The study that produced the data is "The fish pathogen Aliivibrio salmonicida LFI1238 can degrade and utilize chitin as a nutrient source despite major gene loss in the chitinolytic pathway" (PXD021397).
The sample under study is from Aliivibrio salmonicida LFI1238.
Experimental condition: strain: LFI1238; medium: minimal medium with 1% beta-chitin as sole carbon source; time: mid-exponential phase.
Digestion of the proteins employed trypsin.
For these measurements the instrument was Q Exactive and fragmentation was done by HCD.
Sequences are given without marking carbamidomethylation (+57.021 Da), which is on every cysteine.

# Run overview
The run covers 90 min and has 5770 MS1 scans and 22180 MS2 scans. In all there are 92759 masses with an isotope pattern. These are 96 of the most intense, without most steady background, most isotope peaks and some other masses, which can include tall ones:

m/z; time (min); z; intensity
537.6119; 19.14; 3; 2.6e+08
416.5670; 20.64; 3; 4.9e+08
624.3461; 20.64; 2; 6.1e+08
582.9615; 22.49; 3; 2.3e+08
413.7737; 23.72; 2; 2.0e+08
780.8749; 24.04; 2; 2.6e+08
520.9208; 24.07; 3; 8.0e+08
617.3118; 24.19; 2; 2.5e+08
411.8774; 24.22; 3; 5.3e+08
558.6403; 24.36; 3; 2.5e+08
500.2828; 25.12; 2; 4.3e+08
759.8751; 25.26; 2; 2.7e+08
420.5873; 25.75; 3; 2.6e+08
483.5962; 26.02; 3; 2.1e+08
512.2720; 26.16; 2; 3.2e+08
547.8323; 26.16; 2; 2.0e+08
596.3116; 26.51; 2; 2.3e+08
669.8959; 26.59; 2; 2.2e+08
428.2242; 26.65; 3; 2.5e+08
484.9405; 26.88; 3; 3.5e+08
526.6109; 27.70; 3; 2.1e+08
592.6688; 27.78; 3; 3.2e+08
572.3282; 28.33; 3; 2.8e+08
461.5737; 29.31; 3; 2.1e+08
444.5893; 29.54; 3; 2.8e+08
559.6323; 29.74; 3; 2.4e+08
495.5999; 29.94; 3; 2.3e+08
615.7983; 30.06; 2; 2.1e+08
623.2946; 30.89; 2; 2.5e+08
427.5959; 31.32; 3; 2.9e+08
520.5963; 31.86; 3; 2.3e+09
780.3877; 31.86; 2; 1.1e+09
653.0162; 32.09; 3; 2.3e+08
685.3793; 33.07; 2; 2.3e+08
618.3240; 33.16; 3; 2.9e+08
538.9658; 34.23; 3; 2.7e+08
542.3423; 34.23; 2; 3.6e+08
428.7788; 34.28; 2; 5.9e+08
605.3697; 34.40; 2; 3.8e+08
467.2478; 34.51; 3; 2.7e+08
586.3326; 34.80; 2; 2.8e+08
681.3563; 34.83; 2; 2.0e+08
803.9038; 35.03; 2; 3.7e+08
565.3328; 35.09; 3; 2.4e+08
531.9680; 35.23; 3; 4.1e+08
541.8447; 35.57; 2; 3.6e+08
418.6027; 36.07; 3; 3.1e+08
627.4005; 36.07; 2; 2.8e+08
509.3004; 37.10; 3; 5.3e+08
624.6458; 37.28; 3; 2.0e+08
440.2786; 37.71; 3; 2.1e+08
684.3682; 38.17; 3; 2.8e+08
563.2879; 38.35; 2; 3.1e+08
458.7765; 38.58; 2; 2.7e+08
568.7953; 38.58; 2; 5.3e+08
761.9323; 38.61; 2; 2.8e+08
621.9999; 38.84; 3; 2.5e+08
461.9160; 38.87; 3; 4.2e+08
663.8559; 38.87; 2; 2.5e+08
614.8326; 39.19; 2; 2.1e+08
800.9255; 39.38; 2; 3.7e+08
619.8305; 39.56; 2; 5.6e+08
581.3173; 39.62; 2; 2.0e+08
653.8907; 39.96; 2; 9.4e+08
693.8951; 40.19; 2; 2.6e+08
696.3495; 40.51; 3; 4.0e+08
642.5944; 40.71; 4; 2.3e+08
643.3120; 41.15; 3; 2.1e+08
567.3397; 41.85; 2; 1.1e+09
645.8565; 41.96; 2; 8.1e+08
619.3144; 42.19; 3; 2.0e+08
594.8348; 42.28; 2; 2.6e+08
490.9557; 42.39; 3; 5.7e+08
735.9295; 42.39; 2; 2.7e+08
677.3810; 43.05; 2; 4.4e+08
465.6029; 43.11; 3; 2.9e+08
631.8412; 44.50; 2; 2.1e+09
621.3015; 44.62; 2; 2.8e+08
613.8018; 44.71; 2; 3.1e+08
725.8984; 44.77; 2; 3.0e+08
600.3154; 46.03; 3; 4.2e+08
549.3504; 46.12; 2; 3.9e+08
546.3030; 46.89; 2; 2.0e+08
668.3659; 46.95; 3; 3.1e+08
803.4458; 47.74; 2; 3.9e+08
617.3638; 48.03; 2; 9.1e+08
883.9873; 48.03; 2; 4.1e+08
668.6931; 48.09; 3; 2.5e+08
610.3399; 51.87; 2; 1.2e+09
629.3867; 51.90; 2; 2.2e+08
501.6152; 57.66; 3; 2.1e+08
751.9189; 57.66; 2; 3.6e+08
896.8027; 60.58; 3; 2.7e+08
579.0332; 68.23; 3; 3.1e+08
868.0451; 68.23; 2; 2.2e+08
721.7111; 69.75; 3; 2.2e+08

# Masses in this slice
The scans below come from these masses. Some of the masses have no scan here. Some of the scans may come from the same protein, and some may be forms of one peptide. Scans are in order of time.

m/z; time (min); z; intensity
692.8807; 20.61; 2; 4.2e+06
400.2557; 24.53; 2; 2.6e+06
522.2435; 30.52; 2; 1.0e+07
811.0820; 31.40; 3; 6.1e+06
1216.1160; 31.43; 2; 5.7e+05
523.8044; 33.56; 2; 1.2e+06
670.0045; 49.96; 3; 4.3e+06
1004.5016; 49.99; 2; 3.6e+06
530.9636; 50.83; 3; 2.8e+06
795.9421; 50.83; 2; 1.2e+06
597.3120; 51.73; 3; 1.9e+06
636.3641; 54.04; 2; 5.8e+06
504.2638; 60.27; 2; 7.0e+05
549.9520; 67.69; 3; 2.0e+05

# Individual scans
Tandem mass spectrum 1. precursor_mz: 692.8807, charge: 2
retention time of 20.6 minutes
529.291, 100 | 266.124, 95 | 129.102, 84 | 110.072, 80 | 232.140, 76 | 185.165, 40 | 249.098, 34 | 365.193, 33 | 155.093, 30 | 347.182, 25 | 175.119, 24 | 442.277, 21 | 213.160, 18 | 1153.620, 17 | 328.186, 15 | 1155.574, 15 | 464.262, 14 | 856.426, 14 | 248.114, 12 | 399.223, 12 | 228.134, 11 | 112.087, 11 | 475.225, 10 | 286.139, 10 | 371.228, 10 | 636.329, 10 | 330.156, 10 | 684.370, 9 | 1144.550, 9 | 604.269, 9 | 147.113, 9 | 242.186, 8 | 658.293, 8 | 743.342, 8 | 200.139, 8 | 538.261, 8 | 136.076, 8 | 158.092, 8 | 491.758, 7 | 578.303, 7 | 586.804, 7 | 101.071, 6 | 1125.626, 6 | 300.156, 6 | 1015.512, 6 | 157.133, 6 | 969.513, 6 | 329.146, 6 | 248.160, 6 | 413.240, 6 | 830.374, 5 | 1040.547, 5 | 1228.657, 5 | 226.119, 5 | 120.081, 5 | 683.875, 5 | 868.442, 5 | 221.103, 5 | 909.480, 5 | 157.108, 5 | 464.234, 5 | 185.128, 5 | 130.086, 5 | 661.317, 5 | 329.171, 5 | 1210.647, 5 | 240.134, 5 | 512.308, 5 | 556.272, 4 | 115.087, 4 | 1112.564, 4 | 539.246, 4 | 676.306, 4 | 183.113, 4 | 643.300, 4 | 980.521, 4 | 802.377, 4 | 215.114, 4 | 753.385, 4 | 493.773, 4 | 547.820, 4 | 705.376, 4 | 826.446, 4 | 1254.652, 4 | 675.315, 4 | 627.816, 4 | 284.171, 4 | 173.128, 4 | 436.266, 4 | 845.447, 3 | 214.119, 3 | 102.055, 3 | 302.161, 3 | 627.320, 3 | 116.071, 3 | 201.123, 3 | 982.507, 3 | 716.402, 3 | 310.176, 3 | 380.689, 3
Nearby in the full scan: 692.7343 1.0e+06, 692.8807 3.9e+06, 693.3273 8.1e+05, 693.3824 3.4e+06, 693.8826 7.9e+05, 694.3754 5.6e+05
Possible peptides:
1. IVDALIRENEGR, very high
Protein: Uroporphyrinogen decarboxylase (hemE, B6ENB7)
Peak identities:
529.291  y(9)++
232.140  y(2)+
185.165  a(2)+
175.119  y(1)+
213.160  b(2)+
1153.620  b(10)+
328.186  b(3)+
1155.574  y(10)-NH3+
856.426  y(7)-NH3+
399.223  b(4)+
112.087  imm. R-NH3
475.225  y(4)+
286.139  int(VDA)
371.228  a(4)+
684.370  parent-NH3++
604.269  y(5)+
743.342  y(6)-NH3+
158.092  y(1)-NH3+
586.804  y(10)++
1125.626  a(10)+
300.156  int(DAL)
969.513  y(8)-NH3+
413.240  int(DALI)
1040.547  y(9)-NH3+
683.875  parent-H2O++
157.108  y(1)-H2O+
1210.647  b(11)+
512.308  b(5)+
215.114  y(2)-NH3+
493.773  y(8)++
1254.652  y(11)-NH3+
102.055  imm. E
310.176  b(3)-H2O+
380.689  y(6)++

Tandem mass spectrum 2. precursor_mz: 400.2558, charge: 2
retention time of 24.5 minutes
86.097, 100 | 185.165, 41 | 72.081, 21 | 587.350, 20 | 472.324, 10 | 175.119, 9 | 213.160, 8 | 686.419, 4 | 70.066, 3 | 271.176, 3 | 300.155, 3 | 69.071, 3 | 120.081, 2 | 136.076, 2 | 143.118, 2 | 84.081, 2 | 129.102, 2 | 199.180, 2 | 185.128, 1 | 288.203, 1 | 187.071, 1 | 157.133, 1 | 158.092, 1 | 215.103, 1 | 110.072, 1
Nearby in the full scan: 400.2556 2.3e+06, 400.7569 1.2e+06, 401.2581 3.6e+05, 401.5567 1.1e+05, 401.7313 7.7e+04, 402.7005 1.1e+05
Possible peptides:
1. IVDALIR, moderate
2. IVDAIIR, very low
Protein: Uroporphyrinogen decarboxylase (hemE, B6ENB7)
Peak identities under the best match:
86.097  imm. L/I
185.165  a(2)+
72.081  imm. V
587.350  y(5)+
472.324  y(4)+
175.119  y(1)+
213.160  b(2)+
686.419  y(6)+
271.176  y(2)-NH3+
300.155  int(DAL)
185.128  int(AL)
288.203  y(2)+
187.071  int(DA)
157.133  int(AL-CO)
158.092  y(1)-NH3+
215.103  int(VD)

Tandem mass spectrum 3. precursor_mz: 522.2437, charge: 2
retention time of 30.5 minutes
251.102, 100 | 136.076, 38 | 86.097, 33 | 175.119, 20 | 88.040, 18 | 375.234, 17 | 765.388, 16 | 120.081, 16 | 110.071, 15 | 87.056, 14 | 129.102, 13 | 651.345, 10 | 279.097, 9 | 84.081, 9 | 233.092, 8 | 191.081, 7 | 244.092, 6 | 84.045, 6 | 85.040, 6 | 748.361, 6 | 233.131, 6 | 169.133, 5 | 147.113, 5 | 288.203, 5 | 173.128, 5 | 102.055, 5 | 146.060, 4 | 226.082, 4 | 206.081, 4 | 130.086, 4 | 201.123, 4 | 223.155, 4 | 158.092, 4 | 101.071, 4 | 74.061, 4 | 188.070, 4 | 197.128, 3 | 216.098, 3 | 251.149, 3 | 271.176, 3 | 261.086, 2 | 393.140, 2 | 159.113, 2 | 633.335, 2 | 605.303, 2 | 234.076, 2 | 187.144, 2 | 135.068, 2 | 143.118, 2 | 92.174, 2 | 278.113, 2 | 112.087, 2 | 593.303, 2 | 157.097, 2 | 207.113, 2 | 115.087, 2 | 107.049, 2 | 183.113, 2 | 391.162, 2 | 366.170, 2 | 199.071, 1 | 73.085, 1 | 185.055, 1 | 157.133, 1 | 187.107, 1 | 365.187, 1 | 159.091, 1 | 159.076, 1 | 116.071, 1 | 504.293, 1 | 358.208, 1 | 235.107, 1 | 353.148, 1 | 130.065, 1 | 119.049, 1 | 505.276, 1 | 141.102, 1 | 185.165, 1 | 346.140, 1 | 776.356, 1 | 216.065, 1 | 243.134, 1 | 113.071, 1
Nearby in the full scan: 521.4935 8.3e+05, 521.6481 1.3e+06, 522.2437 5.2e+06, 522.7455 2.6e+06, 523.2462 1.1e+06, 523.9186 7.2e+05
Possible peptides:
1. DYNEFSLR, very high
Protein: Uroporphyrinogen decarboxylase (hemE, B6ENB7)
Peak identities:
251.102  a(2)+
136.076  imm. Y
86.097  imm. L/I
175.119  y(1)+
88.040  a(1)+
375.234  y(3)+
765.388  y(6)+
120.081  imm. F
87.056  imm. N
651.345  y(5)+
279.097  b(2)+
244.092  int(NE)
84.045  imm. E-H2O
748.361  y(6)-NH3+
288.203  y(2)+
173.128  int(SL-CO)
102.055  imm. E
226.082  int(NE-H2O)
201.123  int(SL)
158.092  y(1)-NH3+
216.098  int(NE-CO)
271.176  y(2)-NH3+
261.086  b(2)-H2O+
393.140  b(3)+
633.335  y(5)-H2O+
278.113  int(YN)
112.087  imm. R-NH3
207.113  int(FS-CO)
183.113  int(SL-H2O)
391.162  int(NEF)
504.293  y(4)-H2O+
358.208  y(3)-NH3+
235.107  int(FS)
505.276  y(4)-NH3+

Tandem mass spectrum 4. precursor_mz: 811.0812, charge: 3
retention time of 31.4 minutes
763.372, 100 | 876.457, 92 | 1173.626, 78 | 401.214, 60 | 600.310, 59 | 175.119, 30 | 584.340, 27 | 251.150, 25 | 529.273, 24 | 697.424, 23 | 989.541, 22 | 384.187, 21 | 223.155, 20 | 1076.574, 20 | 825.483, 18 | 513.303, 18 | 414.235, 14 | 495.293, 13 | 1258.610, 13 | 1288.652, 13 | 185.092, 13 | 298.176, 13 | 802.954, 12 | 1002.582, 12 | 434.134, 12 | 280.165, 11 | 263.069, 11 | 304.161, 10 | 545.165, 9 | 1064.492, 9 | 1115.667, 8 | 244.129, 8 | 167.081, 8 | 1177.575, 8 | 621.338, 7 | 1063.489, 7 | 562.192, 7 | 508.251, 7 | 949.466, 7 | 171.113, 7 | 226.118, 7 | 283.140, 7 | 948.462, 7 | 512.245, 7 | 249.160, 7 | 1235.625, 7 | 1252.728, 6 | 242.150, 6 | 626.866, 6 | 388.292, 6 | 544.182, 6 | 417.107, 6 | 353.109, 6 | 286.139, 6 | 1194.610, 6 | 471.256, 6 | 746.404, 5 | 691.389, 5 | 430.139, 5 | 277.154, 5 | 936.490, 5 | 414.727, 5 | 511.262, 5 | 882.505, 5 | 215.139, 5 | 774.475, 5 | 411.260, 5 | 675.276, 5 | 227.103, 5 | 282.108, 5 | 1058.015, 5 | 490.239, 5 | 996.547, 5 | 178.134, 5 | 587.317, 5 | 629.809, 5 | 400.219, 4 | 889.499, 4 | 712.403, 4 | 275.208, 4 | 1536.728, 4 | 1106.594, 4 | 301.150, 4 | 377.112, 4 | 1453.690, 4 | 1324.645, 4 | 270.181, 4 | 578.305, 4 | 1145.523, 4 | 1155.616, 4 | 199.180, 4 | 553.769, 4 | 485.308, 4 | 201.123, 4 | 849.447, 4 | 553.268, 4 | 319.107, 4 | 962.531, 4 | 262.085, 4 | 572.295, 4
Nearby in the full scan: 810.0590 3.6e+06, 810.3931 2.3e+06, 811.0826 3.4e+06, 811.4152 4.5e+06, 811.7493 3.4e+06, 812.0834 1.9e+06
Possible peptides:
1. IGDKVALQGNM(ox)DPSILYAQPER, very high
Protein: Uroporphyrinogen decarboxylase (hemE, B6ENB7)
Peak identities:
763.372  y(6)+
876.457  y(7)+
1173.626  y(10)+
401.214  y(3)+
600.310  y(5)+
175.119  y(1)+
584.340  b(6)+
529.273  y(4)+
697.424  b(7)+
989.541  y(8)+
384.187  y(3)-NH3+
1076.574  y(9)+
825.483  b(8)+
513.303  b(5)+
414.235  b(4)+
495.293  b(5)-H2O+
1258.610  b(12)+
1288.652  y(11)+
185.092  int(PS)
298.176  int(PSI)
434.134  int(GNM(ox)D)
280.165  int(PSI-H2O)
263.069  int(M(ox)D)
304.161  y(2)+
244.129  int(DK)
167.081  int(PS-H2O)
171.113  b(2)+
226.118  int(QP)
512.245  y(4)-NH3+
249.160  int(LY-CO)
242.150  int(LQ)
286.139  b(3)+
1194.610  b(12)-CH4SO+
277.154  int(LY)
511.262  y(4)-H2O+
882.505  b(9)+
411.260  int(PSIL)
227.103  int(PE)
996.547  b(10)+
587.317  y(10)++
629.809  b(12)++
400.219  int(GDKV)
301.150  int(GDK)
377.112  int(NM(ox)D)
1155.616  y(10)-H2O+
485.308  a(5)+
201.123  int(SI)
319.107  int(GNM(ox))
262.085  int(NM(ox))
572.295  b(11)++
Probable second peptide in the scan: EIQHLLDLSADLKK [z=2] - y(2)+ 275.208, y(3)+ 388.292, b(4)+ 508.251, b(5)+ 621.338, y(7)+ 774.475, b(7)+ 849.447, y(8)+ 889.499, b(8)+ 962.531, y(9)+ 1002.582, y(10)+ 1115.667, b(11)+ 1235.625, y(11)+ 1252.728

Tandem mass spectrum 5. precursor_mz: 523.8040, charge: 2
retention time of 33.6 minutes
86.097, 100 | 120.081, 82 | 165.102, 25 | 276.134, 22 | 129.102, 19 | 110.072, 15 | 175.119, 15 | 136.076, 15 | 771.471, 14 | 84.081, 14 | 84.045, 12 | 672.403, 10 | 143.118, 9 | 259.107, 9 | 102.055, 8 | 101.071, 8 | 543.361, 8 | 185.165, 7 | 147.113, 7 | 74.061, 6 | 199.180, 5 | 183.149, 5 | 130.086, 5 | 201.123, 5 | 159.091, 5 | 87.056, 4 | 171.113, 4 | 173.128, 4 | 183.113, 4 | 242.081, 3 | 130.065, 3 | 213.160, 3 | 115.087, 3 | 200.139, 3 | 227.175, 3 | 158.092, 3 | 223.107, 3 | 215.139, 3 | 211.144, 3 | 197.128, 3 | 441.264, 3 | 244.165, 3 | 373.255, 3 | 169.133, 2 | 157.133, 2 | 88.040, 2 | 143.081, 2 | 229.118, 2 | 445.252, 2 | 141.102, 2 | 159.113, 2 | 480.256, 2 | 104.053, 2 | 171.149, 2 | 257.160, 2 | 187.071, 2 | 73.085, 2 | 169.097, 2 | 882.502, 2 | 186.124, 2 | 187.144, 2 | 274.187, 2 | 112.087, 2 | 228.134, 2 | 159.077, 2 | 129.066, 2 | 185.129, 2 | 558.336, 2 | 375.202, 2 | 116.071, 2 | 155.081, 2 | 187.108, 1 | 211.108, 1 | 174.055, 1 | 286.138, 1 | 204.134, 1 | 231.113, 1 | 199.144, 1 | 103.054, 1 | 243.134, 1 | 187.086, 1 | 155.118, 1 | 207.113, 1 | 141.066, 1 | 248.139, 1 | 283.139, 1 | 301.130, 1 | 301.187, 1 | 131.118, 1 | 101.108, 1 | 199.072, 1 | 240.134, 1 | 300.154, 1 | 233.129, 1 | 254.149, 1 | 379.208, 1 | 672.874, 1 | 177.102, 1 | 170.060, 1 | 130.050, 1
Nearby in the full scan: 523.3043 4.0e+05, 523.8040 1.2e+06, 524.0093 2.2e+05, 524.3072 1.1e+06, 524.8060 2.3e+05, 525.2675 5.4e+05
Possible peptides:
1. FQVEGIVVR, very high
Protein: Exported protein (VSAL_I0384, B6ELK7)
Peak identities:
86.097  imm. L/I
120.081  imm. F
276.134  b(2)+
175.119  y(1)+
771.471  y(7)+
84.045  imm. E-H2O
672.403  y(6)+
143.118  int(GI-CO)
259.107  b(2)-NH3+
102.055  imm. E
101.071  imm. Q
543.361  y(5)+
185.165  int(IV-CO)
201.123  int(VE-CO)
171.113  int(GI)
213.160  int(IV)
200.139  int(QV-CO)
158.092  y(1)-NH3+
441.264  y(8)-H2O++
373.255  y(3)+
229.118  int(VE)
171.149  int(VV-CO)
257.160  y(2)-NH3+
187.071  int(EG)
882.502  y(8)-NH3+
274.187  y(2)+
112.087  imm. R-NH3
228.134  int(QV)
159.077  int(EG-CO)
375.202  b(3)+
211.108  int(VE-H2O)
286.138  int(VEG)
199.144  int(VV)
248.139  a(2)+
300.154  int(EGI)

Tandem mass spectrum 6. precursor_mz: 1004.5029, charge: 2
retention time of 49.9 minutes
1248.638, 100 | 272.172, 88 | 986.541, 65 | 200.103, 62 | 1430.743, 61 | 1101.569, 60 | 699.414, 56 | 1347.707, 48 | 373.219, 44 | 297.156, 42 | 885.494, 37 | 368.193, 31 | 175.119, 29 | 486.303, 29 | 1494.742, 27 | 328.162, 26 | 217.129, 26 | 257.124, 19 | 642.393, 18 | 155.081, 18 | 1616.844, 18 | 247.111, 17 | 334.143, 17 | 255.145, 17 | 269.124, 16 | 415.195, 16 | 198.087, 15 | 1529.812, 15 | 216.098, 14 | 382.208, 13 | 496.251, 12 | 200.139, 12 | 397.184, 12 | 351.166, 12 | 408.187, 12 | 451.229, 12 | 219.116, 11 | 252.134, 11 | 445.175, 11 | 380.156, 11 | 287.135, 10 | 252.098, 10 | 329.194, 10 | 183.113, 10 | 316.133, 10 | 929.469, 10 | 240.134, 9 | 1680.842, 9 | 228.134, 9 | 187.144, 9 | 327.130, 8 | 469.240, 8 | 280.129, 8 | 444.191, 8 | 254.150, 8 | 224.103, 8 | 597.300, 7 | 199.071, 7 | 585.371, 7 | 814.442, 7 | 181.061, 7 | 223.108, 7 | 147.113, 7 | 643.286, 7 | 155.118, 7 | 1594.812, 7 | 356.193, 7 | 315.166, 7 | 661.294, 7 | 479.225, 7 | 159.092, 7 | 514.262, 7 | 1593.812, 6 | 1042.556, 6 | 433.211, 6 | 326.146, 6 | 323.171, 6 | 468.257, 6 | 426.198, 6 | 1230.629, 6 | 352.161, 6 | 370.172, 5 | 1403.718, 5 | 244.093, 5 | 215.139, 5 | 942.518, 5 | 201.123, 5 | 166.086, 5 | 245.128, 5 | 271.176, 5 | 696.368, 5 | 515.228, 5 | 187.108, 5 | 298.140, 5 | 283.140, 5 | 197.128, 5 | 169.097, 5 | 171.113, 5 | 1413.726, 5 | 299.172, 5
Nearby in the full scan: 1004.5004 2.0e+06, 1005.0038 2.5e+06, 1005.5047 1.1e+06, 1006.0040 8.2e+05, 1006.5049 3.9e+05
Possible peptides:
1. AGAQSVM(ox)VFDTWGGVLTPR, very high
Protein: Uroporphyrinogen decarboxylase (hemE, B6ENB7)
Peak identities:
1248.638  y(11)+
272.172  y(2)+
986.541  y(9)+
200.103  b(3)+
1430.743  y(13)-CH4SO+
1101.569  y(10)+
699.414  y(7)+
1347.707  y(12)+
373.219  y(3)+
297.156  int(QSV-H2O)
885.494  y(8)+
175.119  y(1)+
486.303  y(4)+
1494.742  y(13)+
328.162  b(4)+
257.124  int(GAQ)
642.393  y(6)+
1616.844  y(15)-CH4SO+
247.111  int(VM(ox))
334.143  int(SVM(ox))
255.145  y(2)-NH3+
269.124  int(AQS-H2O)
415.195  b(5)+
198.087  int(QS-H2O)
1529.812  y(14)-CH4SO+
216.098  int(QS)
496.251  b(6)-H2O+
397.184  b(5)-H2O+
219.116  int(VM(ox)-CO)
287.135  int(AQS)
316.133  int(SVM(ox)-H2O)
1680.842  y(15)+
187.144  int(LT-CO)
597.300  b(7)-CH4SO+
585.371  y(5)+
643.286  b(7)-H2O+
1594.812  y(14)+ 13C
356.193  y(3)-NH3+
315.166  int(QSV)
661.294  b(7)+
159.092  imm. W
514.262  b(6)+
1593.812  y(14)+
433.211  int(SVM(ox)V)
1230.629  y(11)-H2O+
215.139  int(LT)
696.368  b(8)-CH4SO+
187.108  int(SV)
197.128  int(LT-H2O)
169.097  int(SV-H2O)

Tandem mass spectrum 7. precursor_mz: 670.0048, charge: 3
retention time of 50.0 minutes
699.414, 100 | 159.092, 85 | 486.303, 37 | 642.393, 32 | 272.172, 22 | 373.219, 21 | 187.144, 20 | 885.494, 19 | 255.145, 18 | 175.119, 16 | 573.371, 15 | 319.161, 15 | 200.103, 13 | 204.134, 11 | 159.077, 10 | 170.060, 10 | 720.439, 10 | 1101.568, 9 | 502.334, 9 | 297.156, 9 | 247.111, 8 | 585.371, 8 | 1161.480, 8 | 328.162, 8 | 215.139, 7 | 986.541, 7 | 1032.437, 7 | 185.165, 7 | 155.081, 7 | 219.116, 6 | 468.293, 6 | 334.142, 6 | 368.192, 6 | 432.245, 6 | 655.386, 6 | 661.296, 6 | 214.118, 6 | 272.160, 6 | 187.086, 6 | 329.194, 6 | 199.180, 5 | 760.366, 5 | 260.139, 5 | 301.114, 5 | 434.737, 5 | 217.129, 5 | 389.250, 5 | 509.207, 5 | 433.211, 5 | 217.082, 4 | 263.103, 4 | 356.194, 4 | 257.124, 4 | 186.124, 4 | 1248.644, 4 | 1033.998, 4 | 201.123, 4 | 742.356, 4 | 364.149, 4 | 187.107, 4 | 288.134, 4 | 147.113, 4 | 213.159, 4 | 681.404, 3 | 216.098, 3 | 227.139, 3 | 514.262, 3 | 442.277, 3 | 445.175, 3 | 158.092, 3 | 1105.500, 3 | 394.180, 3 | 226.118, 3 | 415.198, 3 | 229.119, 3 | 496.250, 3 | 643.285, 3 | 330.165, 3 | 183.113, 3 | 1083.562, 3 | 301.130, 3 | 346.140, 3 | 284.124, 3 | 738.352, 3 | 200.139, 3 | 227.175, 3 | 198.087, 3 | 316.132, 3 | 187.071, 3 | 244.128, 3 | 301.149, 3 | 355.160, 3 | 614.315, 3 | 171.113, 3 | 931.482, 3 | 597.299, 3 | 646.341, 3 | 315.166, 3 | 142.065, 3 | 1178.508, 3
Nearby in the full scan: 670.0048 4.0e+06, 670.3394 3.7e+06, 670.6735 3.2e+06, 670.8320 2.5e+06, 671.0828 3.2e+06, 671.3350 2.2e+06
The same neutral mass as scan 6, in a different charge state and at about the same time. Shared peaks include that scan's y(4)+, y(5)+, y(6)+, y(7)+, y(8)+, y(9)+, y(10)+ and y(11)+.
Possible peptides:
1. AGAQSVM(ox)VFDTWGGVLTPR, very high
Protein: Uroporphyrinogen decarboxylase (hemE, B6ENB7)
Peak identities:
699.414  y(7)+
159.092  imm. W
486.303  y(4)+
642.393  y(6)+
272.172  y(2)+
373.219  y(3)+
885.494  y(8)+
255.145  y(2)-NH3+
175.119  y(1)+
200.103  b(3)+
1101.568  y(10)+
297.156  int(QSV-H2O)
247.111  int(VM(ox))
585.371  y(5)+
328.162  b(4)+
986.541  y(9)+
185.165  int(VL-CO)
219.116  int(VM(ox)-CO)
468.293  y(4)-H2O+
334.142  int(SVM(ox))
661.296  b(7)+
214.118  int(GGV)
760.366  b(8)+
260.139  int(TW-CO)
434.737  y(8)-NH3++
509.207  int(M(ox)VFD)
433.211  int(SVM(ox)V)
217.082  int(DT)
263.103  int(FD)
356.194  y(3)-NH3+
257.124  int(GAQ)
1248.644  y(11)+
742.356  b(8)-H2O+
364.149  int(FDT)
187.107  int(SV)
288.134  int(TW)
213.159  int(VL)
681.404  y(7)-H2O+
216.098  int(QS)
514.262  b(6)+
158.092  y(1)-NH3+
1105.500  b(11)-H2O+
394.180  int(M(ox)VF)
415.198  b(5)+
496.250  b(6)-H2O+
643.285  b(7)-H2O+
1083.562  y(10)-H2O+
301.130  int(WGG)
346.140  int(FDT-H2O)
198.087  int(QS-H2O)
316.132  int(SVM(ox)-H2O)
597.299  b(7)-CH4SO+
315.166  int(QSV)
Probable second peptide in the scan: TIDANVPAQYRDADDEWFALTLR [z=4] - b(2)+ 215.139, b(3)+ 330.165, y(3)+ 389.250, y(4)+ 502.334, y(5)+ 573.371, b(6)+ 614.315, y(6)+ 720.439

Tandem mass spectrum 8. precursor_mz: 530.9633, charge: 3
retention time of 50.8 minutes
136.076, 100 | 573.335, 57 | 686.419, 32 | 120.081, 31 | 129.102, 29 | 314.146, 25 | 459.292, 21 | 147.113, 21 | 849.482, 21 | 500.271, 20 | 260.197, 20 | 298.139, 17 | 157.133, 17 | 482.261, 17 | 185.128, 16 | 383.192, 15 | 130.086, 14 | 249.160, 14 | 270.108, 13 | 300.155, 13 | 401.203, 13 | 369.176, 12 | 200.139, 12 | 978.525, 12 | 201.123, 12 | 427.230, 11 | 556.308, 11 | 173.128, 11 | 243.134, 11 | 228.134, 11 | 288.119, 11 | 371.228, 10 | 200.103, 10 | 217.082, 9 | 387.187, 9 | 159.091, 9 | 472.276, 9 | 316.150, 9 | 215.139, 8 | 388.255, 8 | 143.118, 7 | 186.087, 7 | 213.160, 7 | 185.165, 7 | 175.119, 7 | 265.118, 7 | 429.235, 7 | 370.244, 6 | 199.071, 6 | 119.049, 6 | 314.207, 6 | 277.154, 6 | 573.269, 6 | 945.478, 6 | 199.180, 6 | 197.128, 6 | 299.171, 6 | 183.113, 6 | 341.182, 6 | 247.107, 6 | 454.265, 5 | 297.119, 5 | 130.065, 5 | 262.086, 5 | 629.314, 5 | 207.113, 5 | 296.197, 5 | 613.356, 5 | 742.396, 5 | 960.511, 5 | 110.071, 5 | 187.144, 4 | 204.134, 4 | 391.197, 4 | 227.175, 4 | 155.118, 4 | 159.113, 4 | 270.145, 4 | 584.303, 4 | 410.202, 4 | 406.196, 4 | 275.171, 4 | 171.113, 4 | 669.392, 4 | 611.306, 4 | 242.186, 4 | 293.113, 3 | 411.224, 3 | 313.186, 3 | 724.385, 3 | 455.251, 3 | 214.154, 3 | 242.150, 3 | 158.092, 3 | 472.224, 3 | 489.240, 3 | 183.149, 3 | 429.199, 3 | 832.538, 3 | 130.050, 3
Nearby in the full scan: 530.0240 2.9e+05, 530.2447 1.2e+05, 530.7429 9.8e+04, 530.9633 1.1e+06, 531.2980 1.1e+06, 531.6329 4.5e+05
Possible peptides:
1. LADTVIEYLNAQIK, very high
Protein: Uroporphyrinogen decarboxylase (hemE, B6ENB7)
Peak identities:
136.076  imm. Y
573.335  y(5)+
686.419  y(6)+
129.102  y(1)-H2O+
314.146  int(NAQ)
459.292  y(4)+
147.113  y(1)+
849.482  y(7)+
500.271  b(5)+
260.197  y(2)+
298.139  int(DTV-H2O)
157.133  a(2)+
482.261  b(5)-H2O+
185.128  b(2)+
383.192  b(4)-H2O+
130.086  y(1)-NH3+
249.160  int(YL-CO)
270.108  int(ADT-H2O)
300.155  b(3)+
401.203  b(4)+
200.139  int(LN-CO)
978.525  y(8)+
201.123  int(TV)
427.230  int(LNAQ)
556.308  y(5)-NH3+
173.128  int(TV-CO)
243.134  int(IE)
228.134  int(LN)
288.119  int(ADT)
371.228  y(3)-NH3+
200.103  int(AQ)
217.082  int(DT)
387.187  int(ADTV)
472.276  a(5)+
316.150  int(DTV)
215.139  int(IE-CO)
388.255  y(3)+
186.087  int(NA)
213.160  int(VI)
185.165  int(VI-CO)
265.118  int(EY-CO)
429.235  int(DTVI)
370.244  y(3)-H2O+
199.071  int(DT-H2O)
314.207  int(TVI)
277.154  int(YL)
299.171  int(LNA)
183.113  int(TV-H2O)
296.197  int(TVI-H2O)
613.356  b(6)+
742.396  b(7)+
960.511  y(8)-H2O+
391.197  int(YLN)
406.196  int(IEY)
669.392  y(6)-NH3+
242.186  y(2)-H2O+
293.113  int(EY)
313.186  int(AQI)
724.385  b(7)-H2O+
214.154  int(QI-CO)
242.150  int(QI)
158.092  int(NA-CO)

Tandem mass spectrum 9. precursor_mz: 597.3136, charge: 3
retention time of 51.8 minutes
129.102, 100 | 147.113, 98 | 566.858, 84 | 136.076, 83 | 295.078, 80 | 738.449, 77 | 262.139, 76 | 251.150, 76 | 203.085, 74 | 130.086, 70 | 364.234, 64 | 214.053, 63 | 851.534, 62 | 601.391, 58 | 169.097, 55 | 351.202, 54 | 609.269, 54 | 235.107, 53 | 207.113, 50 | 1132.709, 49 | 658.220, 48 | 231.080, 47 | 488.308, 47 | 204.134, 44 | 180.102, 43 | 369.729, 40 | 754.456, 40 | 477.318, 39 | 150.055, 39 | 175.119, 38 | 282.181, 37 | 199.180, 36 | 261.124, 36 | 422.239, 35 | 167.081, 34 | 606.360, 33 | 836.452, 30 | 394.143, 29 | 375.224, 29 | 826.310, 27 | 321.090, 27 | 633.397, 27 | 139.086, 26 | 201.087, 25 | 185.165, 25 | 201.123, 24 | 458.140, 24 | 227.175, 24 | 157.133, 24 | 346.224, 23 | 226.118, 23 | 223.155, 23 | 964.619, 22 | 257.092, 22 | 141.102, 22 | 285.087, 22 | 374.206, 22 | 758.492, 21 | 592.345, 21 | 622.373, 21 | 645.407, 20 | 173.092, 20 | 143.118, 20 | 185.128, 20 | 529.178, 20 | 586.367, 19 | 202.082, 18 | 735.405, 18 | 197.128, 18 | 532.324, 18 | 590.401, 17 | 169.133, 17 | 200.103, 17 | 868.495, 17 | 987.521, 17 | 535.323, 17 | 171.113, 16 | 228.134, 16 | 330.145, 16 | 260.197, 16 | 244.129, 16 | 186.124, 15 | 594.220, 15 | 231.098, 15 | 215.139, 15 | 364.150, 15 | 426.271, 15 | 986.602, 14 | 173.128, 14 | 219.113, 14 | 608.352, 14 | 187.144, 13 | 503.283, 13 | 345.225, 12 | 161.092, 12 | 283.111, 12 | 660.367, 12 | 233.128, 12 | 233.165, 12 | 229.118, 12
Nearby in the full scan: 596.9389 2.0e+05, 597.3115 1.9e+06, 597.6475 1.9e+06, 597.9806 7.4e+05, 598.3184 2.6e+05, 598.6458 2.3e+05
Possible peptides:
1. M(ox)M(ox)YAEPAILHLLLDK, very high
Protein: Uroporphyrinogen decarboxylase (hemE, B6ENB7)
Peak identities:
129.102  y(1)-H2O+
147.113  y(1)+
566.858  y(10)++
136.076  imm. Y
295.078  b(2)+
738.449  y(6)+
262.139  y(2)+
130.086  y(1)-NH3+
364.234  int(ILH)
851.534  y(7)+
601.391  y(5)+
1132.709  y(10)+
658.220  b(5)+
231.080  b(2)-CH4SO+
488.308  y(4)+
369.729  y(6)++
477.318  int(ILHL)
282.181  int(PAI)
394.143  b(3)-CH4SO+
375.224  y(3)+
826.310  b(7)+
458.140  b(3)+
964.619  y(8)+
622.373  y(11)-H2O++
645.407  int(PAILHL)
529.178  b(4)+
532.324  int(PAILH)
244.129  y(2)-H2O+
594.220  b(5)-CH4SO+
364.150  int(YAE)
426.271  y(7)++
Probable second peptide in the scan: LM(ox)SNFFAQTEALAFGK [z=3] - y(2)+ 204.134, y(3)+ 351.202, y(4)+ 422.239, y(5)+ 535.323, y(6)+ 606.360, b(5)+ 609.269, y(7)+ 735.405, y(8)+ 836.452

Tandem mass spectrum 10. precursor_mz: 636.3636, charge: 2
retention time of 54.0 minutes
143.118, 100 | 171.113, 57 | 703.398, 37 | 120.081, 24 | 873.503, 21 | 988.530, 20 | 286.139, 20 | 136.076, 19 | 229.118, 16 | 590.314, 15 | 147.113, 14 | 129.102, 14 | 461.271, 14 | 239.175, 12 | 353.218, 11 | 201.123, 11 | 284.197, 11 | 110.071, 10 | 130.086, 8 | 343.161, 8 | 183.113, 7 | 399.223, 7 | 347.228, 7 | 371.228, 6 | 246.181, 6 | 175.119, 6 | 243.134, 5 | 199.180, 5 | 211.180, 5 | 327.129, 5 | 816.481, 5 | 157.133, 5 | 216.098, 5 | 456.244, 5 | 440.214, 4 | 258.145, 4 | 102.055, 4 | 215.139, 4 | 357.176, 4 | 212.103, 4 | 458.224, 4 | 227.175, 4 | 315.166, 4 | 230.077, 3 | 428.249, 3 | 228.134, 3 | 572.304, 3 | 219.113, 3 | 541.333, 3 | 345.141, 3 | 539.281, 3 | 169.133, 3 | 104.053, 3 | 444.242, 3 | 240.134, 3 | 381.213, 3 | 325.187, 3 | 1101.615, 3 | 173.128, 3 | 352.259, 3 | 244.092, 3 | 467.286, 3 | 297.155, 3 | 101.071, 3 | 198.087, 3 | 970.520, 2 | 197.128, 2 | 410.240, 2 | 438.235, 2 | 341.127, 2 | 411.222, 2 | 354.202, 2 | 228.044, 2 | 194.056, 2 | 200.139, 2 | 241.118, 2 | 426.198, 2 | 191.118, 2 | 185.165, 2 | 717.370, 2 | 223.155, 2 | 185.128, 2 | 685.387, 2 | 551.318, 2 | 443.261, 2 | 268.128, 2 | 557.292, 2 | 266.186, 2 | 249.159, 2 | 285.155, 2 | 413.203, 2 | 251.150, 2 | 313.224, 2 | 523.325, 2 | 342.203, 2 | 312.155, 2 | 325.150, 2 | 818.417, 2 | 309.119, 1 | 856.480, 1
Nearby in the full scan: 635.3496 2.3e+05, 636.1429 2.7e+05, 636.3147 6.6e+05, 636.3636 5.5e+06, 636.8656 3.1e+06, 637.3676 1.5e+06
Possible peptides:
1. GLLDGILENTVK, very high
Protein: Purine nucleoside phosphorylase (VSAL_I0665, B6EGD5)
Peak identities:
143.118  a(2)+
171.113  b(2)+
703.398  y(6)+
873.503  y(8)+
988.530  y(9)+
286.139  int(LDG)
229.118  int(LD)
590.314  y(5)+
147.113  y(1)+
129.102  y(1)-H2O+
461.271  y(4)+
201.123  int(TV)
284.197  b(3)+
130.086  y(1)-NH3+
183.113  int(TV-H2O)
399.223  b(4)+
347.228  y(3)+
371.228  a(4)+
246.181  y(2)+
243.134  int(LE)
199.180  int(LL-CO)
327.129  int(ENT-H2O)
816.481  y(7)+
216.098  int(NT)
456.244  b(5)+
102.055  imm. E
215.139  int(LE-CO)
357.176  int(LEN)
458.224  int(LENT)
227.175  int(LL)
315.166  int(NTV)
428.249  y(8)-H2O++
572.304  y(5)-H2O+
345.141  int(ENT)
444.242  y(4)-NH3+
381.213  b(4)-H2O+
1101.615  y(10)+
173.128  int(TV-CO)
244.092  int(EN)
297.155  int(NTV-H2O)
198.087  int(NT-H2O)
970.520  y(9)-H2O+
438.235  b(5)-H2O+
685.387  y(6)-H2O+
443.261  y(4)-H2O+
266.186  b(3)-H2O+
342.203  int(LLD)
856.480  y(8)-NH3+

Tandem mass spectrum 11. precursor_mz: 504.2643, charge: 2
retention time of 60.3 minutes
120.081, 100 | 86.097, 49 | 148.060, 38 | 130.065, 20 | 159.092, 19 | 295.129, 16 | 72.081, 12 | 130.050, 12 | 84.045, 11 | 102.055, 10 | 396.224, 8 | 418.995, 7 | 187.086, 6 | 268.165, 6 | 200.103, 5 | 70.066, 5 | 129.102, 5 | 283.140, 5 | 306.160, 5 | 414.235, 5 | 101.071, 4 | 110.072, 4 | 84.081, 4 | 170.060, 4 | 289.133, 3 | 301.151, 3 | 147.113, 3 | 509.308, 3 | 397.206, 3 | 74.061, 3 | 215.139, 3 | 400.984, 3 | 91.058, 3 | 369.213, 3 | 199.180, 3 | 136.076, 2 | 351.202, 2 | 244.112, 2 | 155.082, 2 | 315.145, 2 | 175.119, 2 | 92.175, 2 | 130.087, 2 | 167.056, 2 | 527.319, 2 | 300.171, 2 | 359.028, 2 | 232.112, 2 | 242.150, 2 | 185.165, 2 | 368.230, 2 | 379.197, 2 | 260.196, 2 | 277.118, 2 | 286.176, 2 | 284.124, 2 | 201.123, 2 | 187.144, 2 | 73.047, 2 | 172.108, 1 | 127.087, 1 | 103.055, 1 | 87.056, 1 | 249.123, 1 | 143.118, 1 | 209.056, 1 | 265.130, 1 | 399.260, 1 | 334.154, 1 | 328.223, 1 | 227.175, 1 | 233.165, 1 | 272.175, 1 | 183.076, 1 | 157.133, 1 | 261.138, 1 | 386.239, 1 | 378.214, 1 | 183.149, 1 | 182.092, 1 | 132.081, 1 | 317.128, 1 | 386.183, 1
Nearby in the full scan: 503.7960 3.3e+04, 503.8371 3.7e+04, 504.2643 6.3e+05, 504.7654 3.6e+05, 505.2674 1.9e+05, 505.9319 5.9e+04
Possible peptides:
1. QATLIWFE, very high
Protein: Purine nucleoside phosphorylase (VSAL_I0665, B6EGD5)
Peak identities:
120.081  imm. F
86.097  imm. L/I
148.060  y(1)+
159.092  imm. W
295.129  y(2)+
130.050  y(1)-H2O+
84.045  imm. E-H2O
102.055  imm. E
396.224  b(4)-H2O+
268.165  int(ATL-H2O)
200.103  b(2)+
283.140  b(3)-H2O+
306.160  int(WF-CO)
414.235  b(4)+
101.071  a(1)+
301.151  b(3)+
509.308  b(5)-H2O+
397.206  b(4)-NH3+
74.061  imm. T
215.139  int(TL)
199.180  int(LI-CO)
527.319  b(5)+
300.171  int(IW)
277.118  y(2)-H2O+
286.176  int(ATL)
284.124  b(3)-NH3+
187.144  int(TL-CO)
172.108  a(2)+
399.260  int(ATLI)
334.154  int(WF)
328.223  int(TLI)
227.175  int(LI)
272.175  int(IW-CO)
183.076  b(2)-NH3+
386.239  a(4)+
182.092  b(2)-H2O+

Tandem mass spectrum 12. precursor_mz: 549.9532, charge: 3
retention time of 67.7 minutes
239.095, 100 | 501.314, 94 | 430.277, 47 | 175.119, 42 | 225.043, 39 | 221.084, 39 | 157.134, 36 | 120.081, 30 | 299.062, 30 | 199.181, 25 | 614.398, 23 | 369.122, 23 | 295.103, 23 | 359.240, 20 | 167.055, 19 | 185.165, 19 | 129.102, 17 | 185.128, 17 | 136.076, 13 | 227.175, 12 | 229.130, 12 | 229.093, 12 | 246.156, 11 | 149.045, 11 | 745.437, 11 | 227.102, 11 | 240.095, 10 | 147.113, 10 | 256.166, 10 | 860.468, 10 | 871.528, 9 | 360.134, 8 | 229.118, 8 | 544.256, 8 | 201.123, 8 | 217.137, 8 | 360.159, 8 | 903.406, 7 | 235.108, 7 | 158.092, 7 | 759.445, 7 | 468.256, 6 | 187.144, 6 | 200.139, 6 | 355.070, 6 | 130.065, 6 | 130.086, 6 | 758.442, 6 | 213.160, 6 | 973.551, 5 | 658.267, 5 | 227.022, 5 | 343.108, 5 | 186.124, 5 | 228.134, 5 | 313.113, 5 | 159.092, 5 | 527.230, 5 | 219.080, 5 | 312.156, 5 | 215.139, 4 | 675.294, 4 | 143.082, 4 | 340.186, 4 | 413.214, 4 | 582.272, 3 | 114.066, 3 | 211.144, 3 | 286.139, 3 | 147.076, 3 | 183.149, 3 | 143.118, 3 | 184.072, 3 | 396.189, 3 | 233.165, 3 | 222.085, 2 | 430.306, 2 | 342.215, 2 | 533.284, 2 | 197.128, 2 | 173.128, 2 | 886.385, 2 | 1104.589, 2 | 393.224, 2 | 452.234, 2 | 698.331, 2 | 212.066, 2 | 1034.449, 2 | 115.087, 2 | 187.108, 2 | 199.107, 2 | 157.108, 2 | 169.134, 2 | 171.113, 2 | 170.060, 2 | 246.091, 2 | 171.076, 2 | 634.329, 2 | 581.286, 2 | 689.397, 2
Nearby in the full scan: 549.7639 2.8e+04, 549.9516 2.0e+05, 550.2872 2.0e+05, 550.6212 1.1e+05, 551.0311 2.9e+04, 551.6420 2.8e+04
Possible peptides:
1. AINNMMLDMLAAIAR, very high
Protein: Resolvase (VSAL_p840_44, B6ET15)
Peak identities:
501.314  y(5)+
430.277  y(4)+
175.119  y(1)+
157.134  a(2)+
614.398  y(6)+
359.240  y(3)+
185.128  b(2)+
229.130  y(2)-NH3+
246.156  y(2)+
745.437  y(7)+
256.166  int(LAA)
860.468  y(8)+
360.134  int(NNM)
544.256  b(5)+
360.159  int(MLD)
903.406  b(8)+
158.092  y(1)-NH3+
973.551  y(9)+
658.267  b(6)-NH3+
527.230  b(5)-NH3+
675.294  b(6)+
413.214  b(4)+
396.189  b(4)-NH3+
342.215  y(3)-NH3+
886.385  b(8)-NH3+
1104.589  y(10)+
1034.449  b(9)+
157.108  y(1)-H2O+

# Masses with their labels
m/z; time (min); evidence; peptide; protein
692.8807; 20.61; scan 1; IVDALIRENEGR; hemE
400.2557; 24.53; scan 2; IVDALIR (I or L uncertain); hemE
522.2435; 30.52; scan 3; DYNEFSLR; hemE
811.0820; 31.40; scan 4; IGDKVALQGNM(ox)DPSILYAQPER; hemE
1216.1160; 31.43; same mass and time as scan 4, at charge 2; IGDKVALQGNM(ox)DPSILYAQPER; hemE
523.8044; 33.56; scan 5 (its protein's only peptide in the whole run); FQVEGIVVR; Exported protein (B6ELK7) (rests on one peptide)
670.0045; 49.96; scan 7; AGAQSVM(ox)VFDTWGGVLTPR; hemE
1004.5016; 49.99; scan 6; AGAQSVM(ox)VFDTWGGVLTPR; hemE
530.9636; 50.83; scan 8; LADTVIEYLNAQIK; hemE
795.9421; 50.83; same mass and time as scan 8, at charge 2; LADTVIEYLNAQIK; hemE
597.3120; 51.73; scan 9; M(ox)M(ox)YAEPAILHLLLDK; hemE
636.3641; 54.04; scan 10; GLLDGILENTVK; Purine nucleoside phosphorylase (B6EGD5)
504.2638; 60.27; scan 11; QATLIWFE; Purine nucleoside phosphorylase (B6EGD5)
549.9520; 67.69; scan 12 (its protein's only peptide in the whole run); AINNMMLDMLAAIAR; Resolvase (B6ET15) (rests on one peptide)

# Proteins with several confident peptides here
- Scans 1, 2, 3, 4, 6, 7, 8 and 9: 7 peptides of Uroporphyrinogen decarboxylase (hemE, B6ENB7). These scans cover residues 170-225, 230-241 and 282-303 of its 355 residues.
- Scans 10 and 11: 2 peptides of Purine nucleoside phosphorylase (VSAL_I0665, B6EGD5). These scans cover residues 130-141 and 237-244 of its 244 residues.